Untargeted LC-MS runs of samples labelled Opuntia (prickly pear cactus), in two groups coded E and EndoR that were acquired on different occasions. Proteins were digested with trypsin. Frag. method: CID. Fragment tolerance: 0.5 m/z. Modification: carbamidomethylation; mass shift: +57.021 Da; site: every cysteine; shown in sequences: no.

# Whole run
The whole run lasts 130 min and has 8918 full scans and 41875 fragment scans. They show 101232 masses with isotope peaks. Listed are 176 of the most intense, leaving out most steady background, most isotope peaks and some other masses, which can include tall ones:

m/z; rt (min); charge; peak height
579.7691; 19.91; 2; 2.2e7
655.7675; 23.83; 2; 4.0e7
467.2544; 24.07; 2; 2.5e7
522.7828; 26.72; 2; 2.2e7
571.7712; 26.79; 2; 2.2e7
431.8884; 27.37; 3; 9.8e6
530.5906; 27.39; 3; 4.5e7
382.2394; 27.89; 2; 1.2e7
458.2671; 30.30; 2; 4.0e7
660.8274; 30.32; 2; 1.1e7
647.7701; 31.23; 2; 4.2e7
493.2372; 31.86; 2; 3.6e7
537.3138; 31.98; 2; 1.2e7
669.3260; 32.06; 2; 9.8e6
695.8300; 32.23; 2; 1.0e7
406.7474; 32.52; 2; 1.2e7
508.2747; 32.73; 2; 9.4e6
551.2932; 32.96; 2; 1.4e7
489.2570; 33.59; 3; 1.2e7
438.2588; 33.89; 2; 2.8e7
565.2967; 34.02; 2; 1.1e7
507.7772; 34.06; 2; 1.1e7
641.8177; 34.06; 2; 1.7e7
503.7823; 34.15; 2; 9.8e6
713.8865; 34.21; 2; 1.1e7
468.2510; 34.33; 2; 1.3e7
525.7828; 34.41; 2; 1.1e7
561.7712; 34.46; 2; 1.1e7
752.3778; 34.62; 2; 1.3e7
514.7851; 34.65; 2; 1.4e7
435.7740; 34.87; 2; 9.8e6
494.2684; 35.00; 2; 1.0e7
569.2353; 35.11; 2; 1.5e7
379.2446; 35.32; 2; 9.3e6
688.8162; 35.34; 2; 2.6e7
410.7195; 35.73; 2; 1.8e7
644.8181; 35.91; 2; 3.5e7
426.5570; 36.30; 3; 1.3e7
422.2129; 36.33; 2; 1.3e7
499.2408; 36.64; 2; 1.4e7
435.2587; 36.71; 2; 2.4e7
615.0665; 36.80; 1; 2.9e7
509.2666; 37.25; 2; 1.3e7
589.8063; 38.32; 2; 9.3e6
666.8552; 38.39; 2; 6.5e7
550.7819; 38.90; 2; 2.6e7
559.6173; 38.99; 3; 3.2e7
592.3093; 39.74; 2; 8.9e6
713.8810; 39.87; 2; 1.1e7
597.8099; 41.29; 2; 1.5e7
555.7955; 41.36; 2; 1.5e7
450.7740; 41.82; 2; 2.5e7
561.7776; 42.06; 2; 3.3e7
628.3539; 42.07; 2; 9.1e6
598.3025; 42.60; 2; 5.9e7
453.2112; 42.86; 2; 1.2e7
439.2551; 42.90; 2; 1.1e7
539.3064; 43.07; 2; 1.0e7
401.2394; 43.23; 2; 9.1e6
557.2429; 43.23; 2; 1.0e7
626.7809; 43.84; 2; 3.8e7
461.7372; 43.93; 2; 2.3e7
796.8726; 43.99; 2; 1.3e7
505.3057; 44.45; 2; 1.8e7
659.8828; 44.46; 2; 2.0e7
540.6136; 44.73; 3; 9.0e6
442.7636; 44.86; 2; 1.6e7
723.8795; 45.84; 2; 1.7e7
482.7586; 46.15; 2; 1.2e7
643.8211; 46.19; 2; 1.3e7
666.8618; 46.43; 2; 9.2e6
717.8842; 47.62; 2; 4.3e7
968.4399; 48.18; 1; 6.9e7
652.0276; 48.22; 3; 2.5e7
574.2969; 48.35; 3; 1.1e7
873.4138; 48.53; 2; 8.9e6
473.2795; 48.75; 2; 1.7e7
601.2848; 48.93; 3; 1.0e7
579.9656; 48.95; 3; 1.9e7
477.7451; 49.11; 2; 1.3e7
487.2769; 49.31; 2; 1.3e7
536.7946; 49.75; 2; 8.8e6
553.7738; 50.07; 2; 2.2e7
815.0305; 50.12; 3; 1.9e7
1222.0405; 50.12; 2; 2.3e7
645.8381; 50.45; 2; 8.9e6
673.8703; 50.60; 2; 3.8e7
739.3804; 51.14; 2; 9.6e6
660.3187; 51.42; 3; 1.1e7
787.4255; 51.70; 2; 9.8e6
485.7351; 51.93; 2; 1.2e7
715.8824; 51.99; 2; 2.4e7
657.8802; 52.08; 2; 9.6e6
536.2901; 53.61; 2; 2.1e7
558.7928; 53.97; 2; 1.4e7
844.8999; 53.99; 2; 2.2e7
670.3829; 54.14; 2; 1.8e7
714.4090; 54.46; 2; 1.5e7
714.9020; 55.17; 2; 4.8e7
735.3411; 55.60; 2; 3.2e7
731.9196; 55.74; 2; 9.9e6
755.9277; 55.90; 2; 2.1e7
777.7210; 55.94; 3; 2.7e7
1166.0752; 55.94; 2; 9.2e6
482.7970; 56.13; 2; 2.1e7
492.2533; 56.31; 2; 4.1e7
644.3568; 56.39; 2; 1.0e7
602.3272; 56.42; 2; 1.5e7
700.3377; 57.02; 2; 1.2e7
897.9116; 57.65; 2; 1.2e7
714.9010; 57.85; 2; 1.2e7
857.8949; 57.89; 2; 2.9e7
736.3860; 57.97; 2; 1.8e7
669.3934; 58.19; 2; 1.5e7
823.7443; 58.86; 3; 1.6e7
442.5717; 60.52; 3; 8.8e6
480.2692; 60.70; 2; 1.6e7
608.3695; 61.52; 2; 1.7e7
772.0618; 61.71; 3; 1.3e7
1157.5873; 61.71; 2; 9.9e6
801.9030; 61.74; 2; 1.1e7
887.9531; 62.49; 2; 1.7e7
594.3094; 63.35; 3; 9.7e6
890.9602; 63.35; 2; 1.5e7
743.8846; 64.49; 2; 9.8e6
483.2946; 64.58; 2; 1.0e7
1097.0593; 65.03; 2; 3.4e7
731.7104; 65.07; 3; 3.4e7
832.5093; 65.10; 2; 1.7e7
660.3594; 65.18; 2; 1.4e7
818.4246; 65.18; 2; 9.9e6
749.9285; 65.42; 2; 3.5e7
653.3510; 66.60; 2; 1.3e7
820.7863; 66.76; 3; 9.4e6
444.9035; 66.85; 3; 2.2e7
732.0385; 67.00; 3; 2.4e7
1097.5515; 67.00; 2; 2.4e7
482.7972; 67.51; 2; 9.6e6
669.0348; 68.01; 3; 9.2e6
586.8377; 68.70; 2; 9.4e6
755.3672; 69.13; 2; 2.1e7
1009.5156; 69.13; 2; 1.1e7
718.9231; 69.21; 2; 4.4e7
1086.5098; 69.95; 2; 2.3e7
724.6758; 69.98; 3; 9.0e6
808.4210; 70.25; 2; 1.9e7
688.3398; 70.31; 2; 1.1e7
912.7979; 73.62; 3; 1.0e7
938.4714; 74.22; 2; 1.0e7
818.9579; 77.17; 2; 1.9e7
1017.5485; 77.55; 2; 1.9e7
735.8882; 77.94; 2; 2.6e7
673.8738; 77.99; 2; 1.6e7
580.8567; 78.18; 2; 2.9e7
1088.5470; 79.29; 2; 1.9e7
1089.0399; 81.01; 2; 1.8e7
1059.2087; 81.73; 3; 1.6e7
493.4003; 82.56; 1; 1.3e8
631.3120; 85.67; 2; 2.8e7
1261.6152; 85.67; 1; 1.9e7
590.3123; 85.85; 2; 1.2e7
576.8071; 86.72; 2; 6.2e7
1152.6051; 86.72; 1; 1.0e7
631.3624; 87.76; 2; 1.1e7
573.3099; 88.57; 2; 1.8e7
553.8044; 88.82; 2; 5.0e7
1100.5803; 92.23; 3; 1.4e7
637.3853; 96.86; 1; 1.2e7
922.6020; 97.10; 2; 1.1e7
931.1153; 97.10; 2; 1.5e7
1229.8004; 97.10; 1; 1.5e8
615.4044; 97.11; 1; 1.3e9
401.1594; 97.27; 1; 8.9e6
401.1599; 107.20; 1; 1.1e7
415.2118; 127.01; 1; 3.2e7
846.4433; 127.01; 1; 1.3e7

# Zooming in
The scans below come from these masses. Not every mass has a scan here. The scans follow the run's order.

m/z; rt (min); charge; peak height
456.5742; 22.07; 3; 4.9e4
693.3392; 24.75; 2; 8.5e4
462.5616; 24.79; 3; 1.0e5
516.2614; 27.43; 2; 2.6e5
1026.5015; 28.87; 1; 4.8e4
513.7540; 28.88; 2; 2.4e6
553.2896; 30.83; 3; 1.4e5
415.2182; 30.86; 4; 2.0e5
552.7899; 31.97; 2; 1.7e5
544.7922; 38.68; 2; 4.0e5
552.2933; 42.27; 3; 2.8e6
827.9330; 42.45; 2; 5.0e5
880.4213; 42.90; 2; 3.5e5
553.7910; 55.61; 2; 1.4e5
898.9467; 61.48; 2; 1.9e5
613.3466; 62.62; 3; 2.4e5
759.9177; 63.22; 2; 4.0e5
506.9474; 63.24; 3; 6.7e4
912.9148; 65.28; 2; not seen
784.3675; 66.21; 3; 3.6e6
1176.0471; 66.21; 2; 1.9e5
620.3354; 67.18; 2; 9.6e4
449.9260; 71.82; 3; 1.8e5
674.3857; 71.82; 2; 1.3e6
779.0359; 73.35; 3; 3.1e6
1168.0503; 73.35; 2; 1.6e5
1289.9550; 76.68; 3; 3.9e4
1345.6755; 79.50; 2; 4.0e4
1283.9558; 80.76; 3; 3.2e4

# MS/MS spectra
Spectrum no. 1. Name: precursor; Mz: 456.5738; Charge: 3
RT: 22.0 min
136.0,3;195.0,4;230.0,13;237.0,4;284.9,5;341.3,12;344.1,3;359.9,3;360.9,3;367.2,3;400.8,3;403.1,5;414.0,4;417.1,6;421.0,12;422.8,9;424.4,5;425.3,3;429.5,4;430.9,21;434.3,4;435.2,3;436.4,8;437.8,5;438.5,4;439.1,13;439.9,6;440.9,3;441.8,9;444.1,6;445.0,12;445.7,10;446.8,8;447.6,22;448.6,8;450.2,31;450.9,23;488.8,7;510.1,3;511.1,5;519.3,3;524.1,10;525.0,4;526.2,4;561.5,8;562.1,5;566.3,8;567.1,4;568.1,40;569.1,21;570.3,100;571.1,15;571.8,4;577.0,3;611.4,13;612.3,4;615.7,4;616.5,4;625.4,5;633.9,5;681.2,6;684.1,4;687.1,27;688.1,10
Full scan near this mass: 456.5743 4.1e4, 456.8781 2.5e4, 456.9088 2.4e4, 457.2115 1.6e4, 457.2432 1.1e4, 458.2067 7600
Fragment ions:
- 136.0: immonium Y
- 237.0: b2
- 341.3: y7++
- 422.8: y8++
- 511.1: y5
- 524.1: b5
- 525.0: b5 13C
- 566.3: y11++
- 568.1: y6
- 611.4: b12++
- 681.2: y7
- 687.1: b6
- 688.1: b6 13C
Hits:
1. HVTGEYIGGHAVK (0.50)
2. HVTGEYLGGHAVK (0.50)
The sequence fits with Ile and with Leu.

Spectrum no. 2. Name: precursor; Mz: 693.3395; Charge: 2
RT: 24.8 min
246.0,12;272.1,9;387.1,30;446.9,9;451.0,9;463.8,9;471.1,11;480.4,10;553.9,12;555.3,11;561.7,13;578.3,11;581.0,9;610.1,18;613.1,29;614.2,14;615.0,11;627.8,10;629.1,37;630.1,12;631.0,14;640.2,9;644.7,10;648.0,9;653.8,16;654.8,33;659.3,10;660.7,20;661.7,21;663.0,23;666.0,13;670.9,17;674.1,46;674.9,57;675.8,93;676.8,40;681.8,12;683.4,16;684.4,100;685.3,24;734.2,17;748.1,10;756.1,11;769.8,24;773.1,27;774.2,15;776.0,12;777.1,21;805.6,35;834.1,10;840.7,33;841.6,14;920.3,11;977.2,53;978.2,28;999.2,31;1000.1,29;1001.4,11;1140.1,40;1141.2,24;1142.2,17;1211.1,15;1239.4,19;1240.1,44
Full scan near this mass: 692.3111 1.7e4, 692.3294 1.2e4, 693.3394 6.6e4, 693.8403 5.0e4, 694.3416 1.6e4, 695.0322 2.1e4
Fragment ions:
- 246.0: y2
- 387.1: b3 or y7++
- 610.1: y6
- 613.1: b5
- 614.2: b5 13C
- 684.4: precursor-H2O++
- 756.1: y7-NH3
- 773.1: y7
- 774.2: y7 13C
- 776.0: b6
- 920.3: b8
- 977.2: b9
- 978.2: b9 13C
- 999.2: y9
- 1140.1: b10
- 1141.2: b10 13C
- 1239.4: b11
Hits:
1. RTEPEYGSGYVK (0.99)

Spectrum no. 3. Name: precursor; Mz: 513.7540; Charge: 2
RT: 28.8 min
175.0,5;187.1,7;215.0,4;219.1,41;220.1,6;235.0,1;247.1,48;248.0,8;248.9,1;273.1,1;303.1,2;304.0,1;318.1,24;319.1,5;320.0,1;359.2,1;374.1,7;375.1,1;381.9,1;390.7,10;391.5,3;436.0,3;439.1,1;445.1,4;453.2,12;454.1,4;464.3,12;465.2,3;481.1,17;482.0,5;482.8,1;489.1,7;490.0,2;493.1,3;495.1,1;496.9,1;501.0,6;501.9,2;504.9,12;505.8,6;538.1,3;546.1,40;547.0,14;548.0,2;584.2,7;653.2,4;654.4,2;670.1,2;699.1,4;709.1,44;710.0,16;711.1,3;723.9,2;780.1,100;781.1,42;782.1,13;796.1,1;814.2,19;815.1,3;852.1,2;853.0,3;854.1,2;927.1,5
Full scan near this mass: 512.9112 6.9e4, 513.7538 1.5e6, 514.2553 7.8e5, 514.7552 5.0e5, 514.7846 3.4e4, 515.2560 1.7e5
Fragment ions:
- 175.0: y1
- 219.1: a2
- 247.1: b2
- 303.1: y2
- 318.1: b3
- 374.1: y3
- 375.1: y3 13C
- 390.7: y7++
- 453.2: a4
- 464.3: y8++
- 481.1: b4
- 482.0: b4 13C
- 489.1: y4
- 490.0: y4 13C
- 504.9: precursor-H2O++
- 538.1: b5
- 546.1: y5
- 547.0: y5 13C
- 653.2: b6
- 654.4: b6 13C
- 709.1: y6
- 710.0: y6 13C
- 780.1: y7
- 781.1: y7 13C
- 852.1: b8
Hits:
1. VFAYGDAQR (0.99)

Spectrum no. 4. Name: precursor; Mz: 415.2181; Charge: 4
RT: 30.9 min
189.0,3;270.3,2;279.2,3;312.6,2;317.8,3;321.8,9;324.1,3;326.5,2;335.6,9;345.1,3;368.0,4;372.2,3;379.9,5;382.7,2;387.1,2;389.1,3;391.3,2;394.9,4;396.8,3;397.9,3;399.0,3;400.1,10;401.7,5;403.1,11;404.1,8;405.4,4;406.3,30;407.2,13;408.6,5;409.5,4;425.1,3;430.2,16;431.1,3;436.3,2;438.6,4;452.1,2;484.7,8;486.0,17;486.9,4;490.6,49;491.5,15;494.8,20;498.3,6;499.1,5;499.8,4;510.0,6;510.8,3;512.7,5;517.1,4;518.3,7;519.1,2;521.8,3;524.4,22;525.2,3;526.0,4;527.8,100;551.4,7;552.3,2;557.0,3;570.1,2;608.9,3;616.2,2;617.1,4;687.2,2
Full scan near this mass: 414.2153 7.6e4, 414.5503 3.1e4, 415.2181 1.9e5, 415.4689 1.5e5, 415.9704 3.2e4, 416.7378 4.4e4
Fragment ions:
- 189.0: b2
- 335.6: b6++
- 400.1: b7++
- 406.3: y10+++
- 430.2: y7++
- 486.0: y8-H2O++
- 490.6: y12+++
- 494.8: y8++
- 524.4: y13+++
Hits:
1. STRPDLEDKVDNIR (0.98)

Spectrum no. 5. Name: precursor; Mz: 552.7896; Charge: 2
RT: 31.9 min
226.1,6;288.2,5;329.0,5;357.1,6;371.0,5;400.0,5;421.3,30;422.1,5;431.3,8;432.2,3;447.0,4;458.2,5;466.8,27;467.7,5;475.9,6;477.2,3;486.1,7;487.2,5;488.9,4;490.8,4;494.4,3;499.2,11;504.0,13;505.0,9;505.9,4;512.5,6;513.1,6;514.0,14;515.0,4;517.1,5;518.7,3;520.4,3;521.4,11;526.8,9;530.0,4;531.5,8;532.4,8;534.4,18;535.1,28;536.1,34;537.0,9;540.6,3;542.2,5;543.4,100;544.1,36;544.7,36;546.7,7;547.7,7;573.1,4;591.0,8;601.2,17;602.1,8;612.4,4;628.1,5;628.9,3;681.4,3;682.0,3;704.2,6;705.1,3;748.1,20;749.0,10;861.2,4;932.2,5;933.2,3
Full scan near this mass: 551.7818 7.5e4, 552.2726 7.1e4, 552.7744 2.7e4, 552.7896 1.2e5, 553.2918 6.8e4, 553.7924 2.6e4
Fragment ions:
- 288.2: y2
- 329.0: a4
- 357.1: b4
- 400.0: y3-NH3
- 431.3: y7++
- 466.8: y8++
- 486.1: b5-H2O
- 504.0: b5
- 514.0: y4
- 515.0: y4 13C
- 543.4: precursor-H2O++
- 544.7: precursor-NH3++
- 573.1: b6-H2O
- 591.0: b6
- 601.2: y5
- 602.1: y5 13C
- 748.1: y6
- 749.0: y6 13C
- 861.2: y7
- 932.2: y8
- 933.2: y8 13C
Hits:
1. ATALM(+15.99)SPEIR (0.99)

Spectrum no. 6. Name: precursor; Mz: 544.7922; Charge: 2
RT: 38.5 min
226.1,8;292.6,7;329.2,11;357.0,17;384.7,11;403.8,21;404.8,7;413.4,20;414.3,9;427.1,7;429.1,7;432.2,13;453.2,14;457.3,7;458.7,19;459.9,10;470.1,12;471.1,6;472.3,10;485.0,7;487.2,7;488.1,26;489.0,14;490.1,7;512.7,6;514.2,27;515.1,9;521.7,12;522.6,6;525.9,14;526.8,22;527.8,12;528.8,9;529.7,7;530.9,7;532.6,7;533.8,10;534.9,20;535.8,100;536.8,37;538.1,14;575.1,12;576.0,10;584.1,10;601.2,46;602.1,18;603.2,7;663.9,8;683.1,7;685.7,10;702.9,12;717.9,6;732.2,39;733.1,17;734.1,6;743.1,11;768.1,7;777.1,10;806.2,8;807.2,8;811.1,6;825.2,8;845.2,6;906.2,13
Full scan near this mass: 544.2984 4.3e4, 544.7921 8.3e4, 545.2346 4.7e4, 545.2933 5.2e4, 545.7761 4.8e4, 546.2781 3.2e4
Relative to scan 5, this peptide measures about 15.99 Da lighter. The peaks in common include scan 5's b4, y4 and y5. Moved by the same mass, divided by the ion's charge: that scan's b5 to 488.1, b6 to 575.1, y6 to 732.2, y8++ to 458.7.
Fragment ions:
- 357.0: b4
- 458.7: y8++
- 470.1: b5-H2O
- 488.1: b5
- 514.2: y4
- 515.1: y4 13C
- 535.8: precursor-H2O++
- 575.1: b6
- 584.1: y5-NH3
- 601.2: y5
- 602.1: y5 13C
- 732.2: y6
- 733.1: y6 13C
Hits:
1. ATALMSPEIR (0.99)

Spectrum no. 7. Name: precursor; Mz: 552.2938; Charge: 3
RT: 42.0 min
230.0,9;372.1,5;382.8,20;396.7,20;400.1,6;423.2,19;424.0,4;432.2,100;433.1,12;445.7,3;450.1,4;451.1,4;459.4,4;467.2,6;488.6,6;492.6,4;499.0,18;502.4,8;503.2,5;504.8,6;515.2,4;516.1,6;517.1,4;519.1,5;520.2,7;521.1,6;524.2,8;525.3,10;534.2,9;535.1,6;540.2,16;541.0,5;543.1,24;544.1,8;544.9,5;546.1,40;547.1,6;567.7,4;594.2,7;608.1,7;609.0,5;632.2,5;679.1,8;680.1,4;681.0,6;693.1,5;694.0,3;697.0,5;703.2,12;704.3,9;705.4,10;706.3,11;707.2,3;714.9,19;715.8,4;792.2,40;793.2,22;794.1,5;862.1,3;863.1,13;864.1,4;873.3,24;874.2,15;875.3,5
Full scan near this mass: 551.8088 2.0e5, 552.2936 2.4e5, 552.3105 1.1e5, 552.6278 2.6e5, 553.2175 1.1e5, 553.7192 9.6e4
Fragment ions:
- 396.7: b7++
- 423.2: y9-H2O++
- 432.2: y9++
- 450.1: y4
- 524.2: b10++
- 546.1: precursor-H2O+++
- 567.7: b11++
- 608.1: y6
- 714.9: y14++
- 792.2: b7
- 793.2: b7 13C
- 863.1: y9
- 864.1: y9 13C
Hits:
1. LLDSHLLPSASASESK (0.99)

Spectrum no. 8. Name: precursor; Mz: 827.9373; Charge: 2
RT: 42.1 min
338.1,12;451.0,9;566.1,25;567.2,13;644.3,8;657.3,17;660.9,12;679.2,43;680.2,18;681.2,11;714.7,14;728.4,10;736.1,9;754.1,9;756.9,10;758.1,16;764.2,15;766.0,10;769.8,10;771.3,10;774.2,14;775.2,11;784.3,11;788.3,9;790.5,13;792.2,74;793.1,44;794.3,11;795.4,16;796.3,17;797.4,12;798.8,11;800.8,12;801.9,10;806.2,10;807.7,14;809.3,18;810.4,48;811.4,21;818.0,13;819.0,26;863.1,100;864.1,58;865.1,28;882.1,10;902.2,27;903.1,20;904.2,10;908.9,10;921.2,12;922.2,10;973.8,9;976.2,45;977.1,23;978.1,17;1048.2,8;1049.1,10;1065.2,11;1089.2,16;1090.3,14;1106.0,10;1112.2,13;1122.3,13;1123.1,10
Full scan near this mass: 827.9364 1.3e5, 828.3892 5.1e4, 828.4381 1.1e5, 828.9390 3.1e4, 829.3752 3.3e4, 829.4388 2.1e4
Same neutral mass as scan 7, in a different charge state and at about the same time. The peaks in common include scan 7's b7, y9 and y14++.
Fragment ions:
- 566.1: b5
- 657.3: y13++
- 679.2: b6 or y7
- 714.7: y14++
- 764.2: a7
- 766.0: y8
- 771.3: y15++
- 774.2: b7-H2O
- 792.2: b7
- 793.1: b7 13C
- 863.1: y9
- 864.1: y9 13C
- 976.2: y10
- 977.1: y10 13C
- 1089.2: y11
Hits:
1. LLDSHLLPSASASESK (0.99)

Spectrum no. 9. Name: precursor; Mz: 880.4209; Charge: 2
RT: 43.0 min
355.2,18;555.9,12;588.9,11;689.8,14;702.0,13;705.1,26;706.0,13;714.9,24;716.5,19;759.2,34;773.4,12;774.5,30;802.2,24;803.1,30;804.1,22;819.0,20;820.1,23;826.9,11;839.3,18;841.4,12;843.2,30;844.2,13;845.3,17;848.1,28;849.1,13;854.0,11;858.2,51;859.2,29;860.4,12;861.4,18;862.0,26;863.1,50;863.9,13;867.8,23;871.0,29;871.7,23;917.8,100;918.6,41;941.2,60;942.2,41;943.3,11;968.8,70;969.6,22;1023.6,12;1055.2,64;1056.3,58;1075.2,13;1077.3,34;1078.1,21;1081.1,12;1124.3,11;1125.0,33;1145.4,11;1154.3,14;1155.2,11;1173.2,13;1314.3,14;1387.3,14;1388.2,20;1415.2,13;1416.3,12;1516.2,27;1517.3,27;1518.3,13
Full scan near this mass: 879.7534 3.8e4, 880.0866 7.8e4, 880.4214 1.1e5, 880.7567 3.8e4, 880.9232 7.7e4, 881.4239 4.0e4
Fragment ions:
- 588.9: b5-NH3
- 705.1: b6
- 706.0: b6 13C
- 714.9: y7
- 802.2: b7-NH3
- 819.0: b7
- 871.0: precursor-H2O++
- 941.2: y9
- 942.2: y9 13C
- 1055.2: y10
- 1154.3: y11
- 1155.2: y11 13C
- 1314.3: y12
- 1387.3: b13
- 1415.2: y13
- 1416.3: y13 13C
Hits:
1. VNMTCVNPESGVVEPK (0.99)

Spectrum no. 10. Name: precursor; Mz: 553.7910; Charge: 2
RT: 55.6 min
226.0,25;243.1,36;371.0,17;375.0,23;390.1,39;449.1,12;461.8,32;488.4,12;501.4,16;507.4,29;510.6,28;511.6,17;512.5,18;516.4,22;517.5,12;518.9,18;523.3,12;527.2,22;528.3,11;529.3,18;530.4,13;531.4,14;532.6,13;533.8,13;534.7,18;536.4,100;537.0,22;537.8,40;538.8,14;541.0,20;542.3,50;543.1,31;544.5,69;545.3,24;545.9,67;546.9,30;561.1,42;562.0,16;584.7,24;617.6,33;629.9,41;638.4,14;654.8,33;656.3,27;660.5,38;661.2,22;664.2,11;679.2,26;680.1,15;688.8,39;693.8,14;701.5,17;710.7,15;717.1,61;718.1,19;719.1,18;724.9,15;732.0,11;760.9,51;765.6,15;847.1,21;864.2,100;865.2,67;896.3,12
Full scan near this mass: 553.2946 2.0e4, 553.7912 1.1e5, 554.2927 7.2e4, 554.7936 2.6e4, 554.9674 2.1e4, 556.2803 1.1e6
Fragment ions:
- 226.0: b2-NH3
- 243.1: b2
- 375.0: y3
- 390.1: b3
- 544.5: precursor-H2O++
- 545.9: b5
- 546.9: b5 13C
- 561.1: y4
- 562.0: y4 13C
- 717.1: y6
- 718.1: y6 13C
- 732.0: b6
- 864.2: y7
- 865.2: y7 13C
Hits:
1. NQFGVWSIR (0.99)

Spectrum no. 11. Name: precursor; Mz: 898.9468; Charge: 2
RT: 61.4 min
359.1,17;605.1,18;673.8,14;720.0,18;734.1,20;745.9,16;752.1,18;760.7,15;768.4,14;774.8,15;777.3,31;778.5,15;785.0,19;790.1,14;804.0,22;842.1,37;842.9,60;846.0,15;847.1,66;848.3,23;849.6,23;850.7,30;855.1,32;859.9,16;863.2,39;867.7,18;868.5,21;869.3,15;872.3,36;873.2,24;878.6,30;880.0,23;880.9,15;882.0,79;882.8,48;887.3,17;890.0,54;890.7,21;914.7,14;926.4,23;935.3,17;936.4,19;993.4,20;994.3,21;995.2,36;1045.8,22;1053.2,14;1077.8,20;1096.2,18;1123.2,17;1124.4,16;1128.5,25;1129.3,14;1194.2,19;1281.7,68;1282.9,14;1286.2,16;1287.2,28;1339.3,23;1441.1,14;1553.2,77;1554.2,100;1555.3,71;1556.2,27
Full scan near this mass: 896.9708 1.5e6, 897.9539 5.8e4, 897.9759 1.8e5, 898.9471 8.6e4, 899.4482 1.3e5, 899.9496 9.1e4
Fragment ions:
- 359.1: y3
- 605.1: y5
- 790.1: y7
- 842.1: y15++
- 847.1: y8
- 848.3: y8 13C
- 890.0: precursor-H2O++
- 994.3: y9
- 1123.2: y10
- 1286.2: y11
- 1339.3: b12
Hits:
1. IPTAQYEFGANFVDPK (0.99)

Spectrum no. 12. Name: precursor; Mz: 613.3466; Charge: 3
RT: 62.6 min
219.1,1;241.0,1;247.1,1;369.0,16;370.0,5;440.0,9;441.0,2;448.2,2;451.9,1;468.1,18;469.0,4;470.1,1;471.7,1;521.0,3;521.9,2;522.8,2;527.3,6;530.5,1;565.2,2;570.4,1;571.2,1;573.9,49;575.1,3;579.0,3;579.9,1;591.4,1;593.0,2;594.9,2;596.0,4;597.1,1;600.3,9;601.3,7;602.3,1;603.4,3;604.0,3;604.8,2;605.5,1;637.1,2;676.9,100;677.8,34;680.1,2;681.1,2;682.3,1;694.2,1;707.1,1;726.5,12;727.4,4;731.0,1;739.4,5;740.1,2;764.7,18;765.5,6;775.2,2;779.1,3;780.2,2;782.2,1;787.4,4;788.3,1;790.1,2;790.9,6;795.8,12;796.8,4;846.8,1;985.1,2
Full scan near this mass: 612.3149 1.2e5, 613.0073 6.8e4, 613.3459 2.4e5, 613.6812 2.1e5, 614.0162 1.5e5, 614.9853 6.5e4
Fragment ions:
- 565.2: y5
- 579.0: y10++
- 775.2: b14++
Hits:
1. AKLPEAAITYVDLYAAK via the M+1 peak (0.35)

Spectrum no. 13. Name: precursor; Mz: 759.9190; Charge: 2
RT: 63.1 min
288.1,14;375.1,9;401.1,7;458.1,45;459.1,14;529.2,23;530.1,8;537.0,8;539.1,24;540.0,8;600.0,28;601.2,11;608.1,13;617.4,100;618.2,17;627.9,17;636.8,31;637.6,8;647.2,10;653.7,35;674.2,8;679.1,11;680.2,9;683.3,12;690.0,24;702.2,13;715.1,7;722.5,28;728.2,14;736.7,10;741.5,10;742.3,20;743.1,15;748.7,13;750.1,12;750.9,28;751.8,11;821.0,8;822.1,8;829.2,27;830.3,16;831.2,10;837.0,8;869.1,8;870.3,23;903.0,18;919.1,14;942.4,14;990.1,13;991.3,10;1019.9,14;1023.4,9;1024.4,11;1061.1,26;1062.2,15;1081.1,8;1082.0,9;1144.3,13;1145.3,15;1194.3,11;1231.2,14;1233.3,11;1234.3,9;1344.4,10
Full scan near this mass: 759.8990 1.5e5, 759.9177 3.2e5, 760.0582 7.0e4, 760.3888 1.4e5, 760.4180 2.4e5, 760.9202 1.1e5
Fragment ions:
- 288.1: y2
- 375.1: b3
- 401.1: y3
- 458.1: y4
- 459.1: y4 13C
- 529.2: y5
- 530.1: y5 13C
- 600.0: y6
- 601.2: y6 13C
- 636.8: y12++
- 690.0: b6
- 728.2: y7
- 750.9: precursor-H2O++
- 829.2: y8
- 830.3: y8 13C
- 919.1: b8
- 942.4: y9
- 990.1: b9
- 991.3: b9 13C
- 1061.1: b10
- 1062.2: b10 13C
- 1144.3: y11
- 1231.2: b12
- 1344.4: b13
Hits:
1. VFQSDITQAAGLLR (0.99)

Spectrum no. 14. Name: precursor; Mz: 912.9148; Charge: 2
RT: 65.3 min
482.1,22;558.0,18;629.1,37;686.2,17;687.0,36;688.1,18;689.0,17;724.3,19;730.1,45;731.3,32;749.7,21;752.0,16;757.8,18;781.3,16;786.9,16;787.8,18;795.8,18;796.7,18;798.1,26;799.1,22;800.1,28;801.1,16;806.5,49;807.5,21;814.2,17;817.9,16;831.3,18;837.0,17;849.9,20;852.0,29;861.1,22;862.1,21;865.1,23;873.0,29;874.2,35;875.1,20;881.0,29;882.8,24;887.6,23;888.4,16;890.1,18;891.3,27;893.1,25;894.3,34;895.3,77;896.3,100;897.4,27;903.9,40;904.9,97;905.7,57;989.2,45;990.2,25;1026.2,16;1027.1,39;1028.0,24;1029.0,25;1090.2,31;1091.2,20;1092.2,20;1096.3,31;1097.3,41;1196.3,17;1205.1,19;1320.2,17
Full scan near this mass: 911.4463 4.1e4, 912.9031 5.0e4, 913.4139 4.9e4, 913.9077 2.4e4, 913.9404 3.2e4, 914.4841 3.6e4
Fragment ions:
- 482.1: y4
- 629.1: y5
- 730.1: y6
- 795.8: y14++
- 861.1: y7
- 903.9: precursor-H2O++
- 989.2: y8
- 990.2: y8 13C
- 1090.2: y9
- 1091.2: y9 13C
- 1196.3: b11
Hits:
1. SFGTNDLTQMTFGYSR (0.70)

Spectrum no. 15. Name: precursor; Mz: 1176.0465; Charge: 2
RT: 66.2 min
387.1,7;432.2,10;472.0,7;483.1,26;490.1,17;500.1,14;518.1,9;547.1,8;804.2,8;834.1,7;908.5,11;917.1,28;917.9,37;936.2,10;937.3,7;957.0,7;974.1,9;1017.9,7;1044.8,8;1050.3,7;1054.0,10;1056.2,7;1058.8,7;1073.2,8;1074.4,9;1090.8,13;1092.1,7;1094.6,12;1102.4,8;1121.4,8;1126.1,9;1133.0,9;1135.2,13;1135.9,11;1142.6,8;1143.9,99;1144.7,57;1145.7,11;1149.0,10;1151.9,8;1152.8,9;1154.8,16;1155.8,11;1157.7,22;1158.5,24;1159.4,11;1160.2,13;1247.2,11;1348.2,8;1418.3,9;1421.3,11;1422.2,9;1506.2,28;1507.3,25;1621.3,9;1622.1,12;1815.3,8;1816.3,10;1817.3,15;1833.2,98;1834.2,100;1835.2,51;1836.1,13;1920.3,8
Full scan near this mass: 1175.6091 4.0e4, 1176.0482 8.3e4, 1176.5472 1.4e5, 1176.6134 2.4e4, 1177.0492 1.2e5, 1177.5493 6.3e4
Fragment ions:
- 917.9: y16++
- 974.1: y17++
- 1017.9: y18++
- 1143.9: y9-NH3
- 1144.7: y9-NH3 13C
- 1622.1: y14
- 1920.3: b18
Hits:
1. GLM(+15.99)SIPDDGTTSSHFIEDWVK (0.99)

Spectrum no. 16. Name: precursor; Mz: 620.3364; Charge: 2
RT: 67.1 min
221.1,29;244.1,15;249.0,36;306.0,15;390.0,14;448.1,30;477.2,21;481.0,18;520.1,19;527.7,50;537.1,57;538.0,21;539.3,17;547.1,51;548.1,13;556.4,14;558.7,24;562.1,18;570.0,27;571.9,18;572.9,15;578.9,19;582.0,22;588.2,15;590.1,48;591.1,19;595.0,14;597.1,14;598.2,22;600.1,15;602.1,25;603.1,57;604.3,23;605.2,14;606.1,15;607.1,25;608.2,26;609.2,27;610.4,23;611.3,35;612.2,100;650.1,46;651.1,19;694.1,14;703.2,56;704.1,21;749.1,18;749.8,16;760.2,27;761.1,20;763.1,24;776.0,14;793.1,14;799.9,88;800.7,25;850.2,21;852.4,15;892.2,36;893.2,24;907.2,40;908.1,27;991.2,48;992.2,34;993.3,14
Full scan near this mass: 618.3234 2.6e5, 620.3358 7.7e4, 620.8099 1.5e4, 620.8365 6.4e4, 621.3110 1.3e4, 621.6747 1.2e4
Fragment ions:
- 221.1: a2
- 249.0: b2
- 390.0: y3
- 477.2: b4
- 520.1: y4-NH3
- 537.1: y4
- 538.0: y4 13C
- 590.1: b5
- 591.1: b5 13C
- 611.3: precursor-H2O++
- 650.1: y5
- 651.1: y5 13C
- 703.2: b6
- 704.1: b6 13C
- 763.1: y6
- 850.2: b7
- 892.2: y7
- 893.2: y7 13C
- 991.2: y8
- 992.2: y8 13C
Hits:
1. TFVEIIFENK (0.99)

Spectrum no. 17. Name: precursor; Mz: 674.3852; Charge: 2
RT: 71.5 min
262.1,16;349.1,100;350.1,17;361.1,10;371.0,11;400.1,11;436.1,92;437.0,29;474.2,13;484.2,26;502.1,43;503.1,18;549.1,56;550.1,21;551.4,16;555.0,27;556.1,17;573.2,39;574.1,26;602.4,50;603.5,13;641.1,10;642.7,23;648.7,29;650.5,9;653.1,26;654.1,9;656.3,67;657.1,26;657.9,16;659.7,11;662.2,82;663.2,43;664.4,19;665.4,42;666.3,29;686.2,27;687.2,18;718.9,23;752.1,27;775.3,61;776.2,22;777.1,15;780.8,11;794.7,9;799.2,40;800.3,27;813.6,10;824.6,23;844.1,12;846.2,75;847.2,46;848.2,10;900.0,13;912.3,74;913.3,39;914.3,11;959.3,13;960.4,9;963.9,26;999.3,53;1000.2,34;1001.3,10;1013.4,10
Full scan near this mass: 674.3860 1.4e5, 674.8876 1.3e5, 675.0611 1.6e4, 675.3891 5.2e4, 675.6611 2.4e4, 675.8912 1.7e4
Fragment ions:
- 262.1: y2
- 349.1: y3
- 350.1: y3 13C
- 371.0: b4-H2O
- 436.1: y4
- 437.0: y4 13C
- 474.2: a5
- 484.2: b5-H2O
- 502.1: b5
- 503.1: b5 13C
- 549.1: y5
- 550.1: y5 13C
- 555.0: b6-H2O
- 573.2: b6
- 602.4: y11++
- 662.2: y6
- 663.2: y6 13C
- 665.4: precursor-H2O++
- 686.2: b7
- 775.3: y7
- 776.2: y7 13C
- 799.2: b8
- 846.2: y8
- 847.2: y8 13C
- 912.3: b9
- 913.3: b9 13C
- 959.3: y9
- 960.4: y9 13C
- 999.3: b10
- 1000.2: b10 13C
Hits:
1. SGPFLAIIISSSR (0.99)

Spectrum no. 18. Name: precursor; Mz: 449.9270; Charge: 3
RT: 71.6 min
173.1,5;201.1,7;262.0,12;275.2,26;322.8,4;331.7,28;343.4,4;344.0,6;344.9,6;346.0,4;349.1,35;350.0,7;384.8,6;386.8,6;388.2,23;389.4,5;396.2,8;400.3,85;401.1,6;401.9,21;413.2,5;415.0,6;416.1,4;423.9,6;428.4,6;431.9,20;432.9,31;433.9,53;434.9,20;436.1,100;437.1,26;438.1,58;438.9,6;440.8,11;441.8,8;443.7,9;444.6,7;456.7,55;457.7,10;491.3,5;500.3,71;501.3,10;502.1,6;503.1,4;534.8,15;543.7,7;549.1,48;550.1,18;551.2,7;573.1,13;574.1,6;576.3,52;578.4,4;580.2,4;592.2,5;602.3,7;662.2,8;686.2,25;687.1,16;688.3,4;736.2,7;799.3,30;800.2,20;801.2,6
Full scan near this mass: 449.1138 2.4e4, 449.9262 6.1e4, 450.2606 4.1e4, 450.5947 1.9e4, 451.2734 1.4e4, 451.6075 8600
Same neutral mass as scan 17, in a different charge state and at about the same time. The peaks in common include scan 17's b7, b8, y2, y3, y4, y5, y6 and y11++.
Fragment ions:
- 262.0: y2
- 275.2: y5++
- 331.7: y6++
- 349.1: y3
- 388.2: y7++
- 400.3: b8++
- 436.1: y4
- 437.1: y4 13C
- 443.7: precursor-H2O+++
- 456.7: b9++
- 500.3: b10++
- 534.8: b11-H2O++
- 543.7: b11++
- 549.1: y5
- 550.1: y5 13C
- 573.1: b6
- 574.1: b6 13C
- 602.3: y11++
- 662.2: y6
- 686.2: b7
- 799.3: b8
- 800.2: b8 13C
Hits:
1. SGPFLAIIISSSR (0.99)

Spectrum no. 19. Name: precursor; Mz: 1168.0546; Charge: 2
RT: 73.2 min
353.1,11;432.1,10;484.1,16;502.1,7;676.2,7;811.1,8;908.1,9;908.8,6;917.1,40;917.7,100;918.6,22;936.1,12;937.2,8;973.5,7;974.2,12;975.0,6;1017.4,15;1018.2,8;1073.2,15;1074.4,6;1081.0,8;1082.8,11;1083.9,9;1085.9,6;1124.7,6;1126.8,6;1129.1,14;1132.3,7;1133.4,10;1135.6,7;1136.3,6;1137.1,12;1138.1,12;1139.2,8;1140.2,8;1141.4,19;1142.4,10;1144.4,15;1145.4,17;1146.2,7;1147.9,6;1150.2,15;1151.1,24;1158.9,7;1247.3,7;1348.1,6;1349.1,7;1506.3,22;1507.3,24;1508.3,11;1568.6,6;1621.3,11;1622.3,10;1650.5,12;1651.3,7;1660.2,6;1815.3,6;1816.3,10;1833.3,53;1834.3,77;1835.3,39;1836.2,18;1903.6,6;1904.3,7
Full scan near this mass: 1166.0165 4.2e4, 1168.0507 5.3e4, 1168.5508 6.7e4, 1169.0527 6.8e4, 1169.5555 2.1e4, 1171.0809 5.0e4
Fragment ions:
- 432.1: y3
- 484.1: b5-H2O
- 502.1: b5
- 676.2: y5
- 811.1: b8-H2O or y14++
- 908.1: y16-H2O++
- 917.7: y16++
- 936.1: y7
- 937.2: y7 13C
- 974.2: y17++
- 1017.4: y18++
- 1073.2: y8
- 1082.8: y19++
- 1158.9: precursor-H2O++
- 1247.3: y10
- 1506.3: y13
- 1507.3: y13 13C
- 1621.3: y14
- 1622.3: y14 13C
- 1903.6: b18
Hits:
1. GLMSIPDDGTTSSHFIEDWVK (0.99)

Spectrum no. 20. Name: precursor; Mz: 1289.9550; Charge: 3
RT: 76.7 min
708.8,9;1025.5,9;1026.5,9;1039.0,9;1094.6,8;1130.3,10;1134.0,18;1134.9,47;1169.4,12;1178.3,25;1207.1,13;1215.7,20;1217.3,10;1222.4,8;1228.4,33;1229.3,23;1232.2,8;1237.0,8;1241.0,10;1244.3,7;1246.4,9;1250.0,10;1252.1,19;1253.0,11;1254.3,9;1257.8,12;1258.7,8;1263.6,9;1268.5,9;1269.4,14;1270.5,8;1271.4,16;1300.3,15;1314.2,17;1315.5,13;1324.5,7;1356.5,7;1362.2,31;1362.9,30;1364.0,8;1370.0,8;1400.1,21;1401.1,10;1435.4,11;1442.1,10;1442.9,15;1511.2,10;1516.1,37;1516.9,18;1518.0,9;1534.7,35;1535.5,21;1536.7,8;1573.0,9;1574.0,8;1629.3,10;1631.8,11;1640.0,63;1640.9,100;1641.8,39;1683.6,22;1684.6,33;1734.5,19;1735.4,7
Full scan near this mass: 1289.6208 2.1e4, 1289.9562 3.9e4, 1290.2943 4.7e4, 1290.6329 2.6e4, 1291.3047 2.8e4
Fragment ions:
- 1134.9: y22++
- 1178.3: y23++
- 1222.4: b11-H2O
- 1228.4: y24++
- 1271.4: y12
- 1324.5: b26-H2O++
- 1362.2: y27++
- 1442.1: y28++
- 1516.1: y29++
- 1629.3: y31++
Hits:
1. FVFSGANIM(+15.99)CPGLTSPGGALDEEVEAERPVAIMAEGK via the M+2 peak (0.85)

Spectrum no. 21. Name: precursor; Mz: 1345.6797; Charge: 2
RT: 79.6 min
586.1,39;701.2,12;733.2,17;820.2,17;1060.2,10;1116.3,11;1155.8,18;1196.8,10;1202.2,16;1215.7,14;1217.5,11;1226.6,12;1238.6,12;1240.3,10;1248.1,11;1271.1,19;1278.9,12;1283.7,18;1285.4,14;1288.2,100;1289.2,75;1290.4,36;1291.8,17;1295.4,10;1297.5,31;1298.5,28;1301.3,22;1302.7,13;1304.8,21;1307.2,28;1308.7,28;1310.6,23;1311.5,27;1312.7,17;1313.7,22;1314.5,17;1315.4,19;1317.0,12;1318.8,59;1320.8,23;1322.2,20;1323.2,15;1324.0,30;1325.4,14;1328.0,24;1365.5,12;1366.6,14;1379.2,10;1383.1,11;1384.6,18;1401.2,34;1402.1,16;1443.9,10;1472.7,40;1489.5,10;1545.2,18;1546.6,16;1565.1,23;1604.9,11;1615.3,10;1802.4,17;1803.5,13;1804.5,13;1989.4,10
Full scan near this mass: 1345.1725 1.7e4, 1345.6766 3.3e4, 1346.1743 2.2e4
Fragment ions: -
Hits: no confident match

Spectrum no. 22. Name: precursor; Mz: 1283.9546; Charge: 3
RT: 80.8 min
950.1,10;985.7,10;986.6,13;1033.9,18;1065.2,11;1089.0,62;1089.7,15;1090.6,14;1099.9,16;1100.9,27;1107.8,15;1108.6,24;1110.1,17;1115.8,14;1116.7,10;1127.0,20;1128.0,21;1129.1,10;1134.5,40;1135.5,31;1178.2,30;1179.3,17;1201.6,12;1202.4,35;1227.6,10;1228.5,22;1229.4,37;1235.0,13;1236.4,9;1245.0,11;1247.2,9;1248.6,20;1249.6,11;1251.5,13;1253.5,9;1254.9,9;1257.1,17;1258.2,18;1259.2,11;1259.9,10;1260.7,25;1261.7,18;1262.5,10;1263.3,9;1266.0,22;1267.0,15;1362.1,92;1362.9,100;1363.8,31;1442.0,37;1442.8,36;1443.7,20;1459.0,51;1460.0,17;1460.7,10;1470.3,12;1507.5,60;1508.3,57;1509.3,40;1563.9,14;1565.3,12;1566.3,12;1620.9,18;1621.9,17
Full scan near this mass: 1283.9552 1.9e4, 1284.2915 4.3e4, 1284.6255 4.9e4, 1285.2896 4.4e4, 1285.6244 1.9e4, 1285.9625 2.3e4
Fragment ions:
- 1134.5: y22++
- 1178.2: y23++
- 1228.5: y24++
- 1362.1: y27++
- 1442.0: y28++
- 1507.5: y29++
Hits:
1. FVFSGANIMCPGLTSPGGALDEEVEAERPVAIMAEGK (0.90)

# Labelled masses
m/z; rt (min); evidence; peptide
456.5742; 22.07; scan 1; HVTGEYIGGHAVK (I or L uncertain)
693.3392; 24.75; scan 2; RTEPEYGSGYVK
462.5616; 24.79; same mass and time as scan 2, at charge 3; RTEPEYGSGYVK
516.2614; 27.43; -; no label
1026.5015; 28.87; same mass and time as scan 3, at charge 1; VFAYGDAQR
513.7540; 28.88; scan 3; VFAYGDAQR
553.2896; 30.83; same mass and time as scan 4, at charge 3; STRPDLEDKVDNIR
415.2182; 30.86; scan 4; STRPDLEDKVDNIR
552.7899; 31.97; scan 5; ATALM(+15.99)SPEIR
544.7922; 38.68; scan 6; ATALMSPEIR
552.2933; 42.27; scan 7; LLDSHLLPSASASESK
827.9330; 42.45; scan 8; LLDSHLLPSASASESK
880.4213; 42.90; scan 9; VNMTCVNPESGVVEPK
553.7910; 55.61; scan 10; NQFGVWSIR
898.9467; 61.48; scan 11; IPTAQYEFGANFVDPK
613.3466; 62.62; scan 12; AKLPEAAITYVDLYAAK via the M+1 peak (only a guess)
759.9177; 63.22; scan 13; VFQSDITQAAGLLR
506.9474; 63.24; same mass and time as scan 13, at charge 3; VFQSDITQAAGLLR
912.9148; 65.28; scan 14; SFGTNDLTQMTFGYSR (uncertain)
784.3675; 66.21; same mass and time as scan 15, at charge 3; GLM(+15.99)SIPDDGTTSSHFIEDWVK
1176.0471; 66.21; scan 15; GLM(+15.99)SIPDDGTTSSHFIEDWVK
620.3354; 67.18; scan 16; TFVEIIFENK
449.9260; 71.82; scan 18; SGPFLAIIISSSR
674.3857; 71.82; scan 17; SGPFLAIIISSSR
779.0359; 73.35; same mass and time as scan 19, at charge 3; GLMSIPDDGTTSSHFIEDWVK
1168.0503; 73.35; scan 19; GLMSIPDDGTTSSHFIEDWVK
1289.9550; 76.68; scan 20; FVFSGANIM(+15.99)CPGLTSPGGALDEEVEAERPVAIMAEGK via the M+2 peak
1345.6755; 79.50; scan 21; no label
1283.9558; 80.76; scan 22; FVFSGANIMCPGLTSPGGALDEEVEAERPVAIMAEGK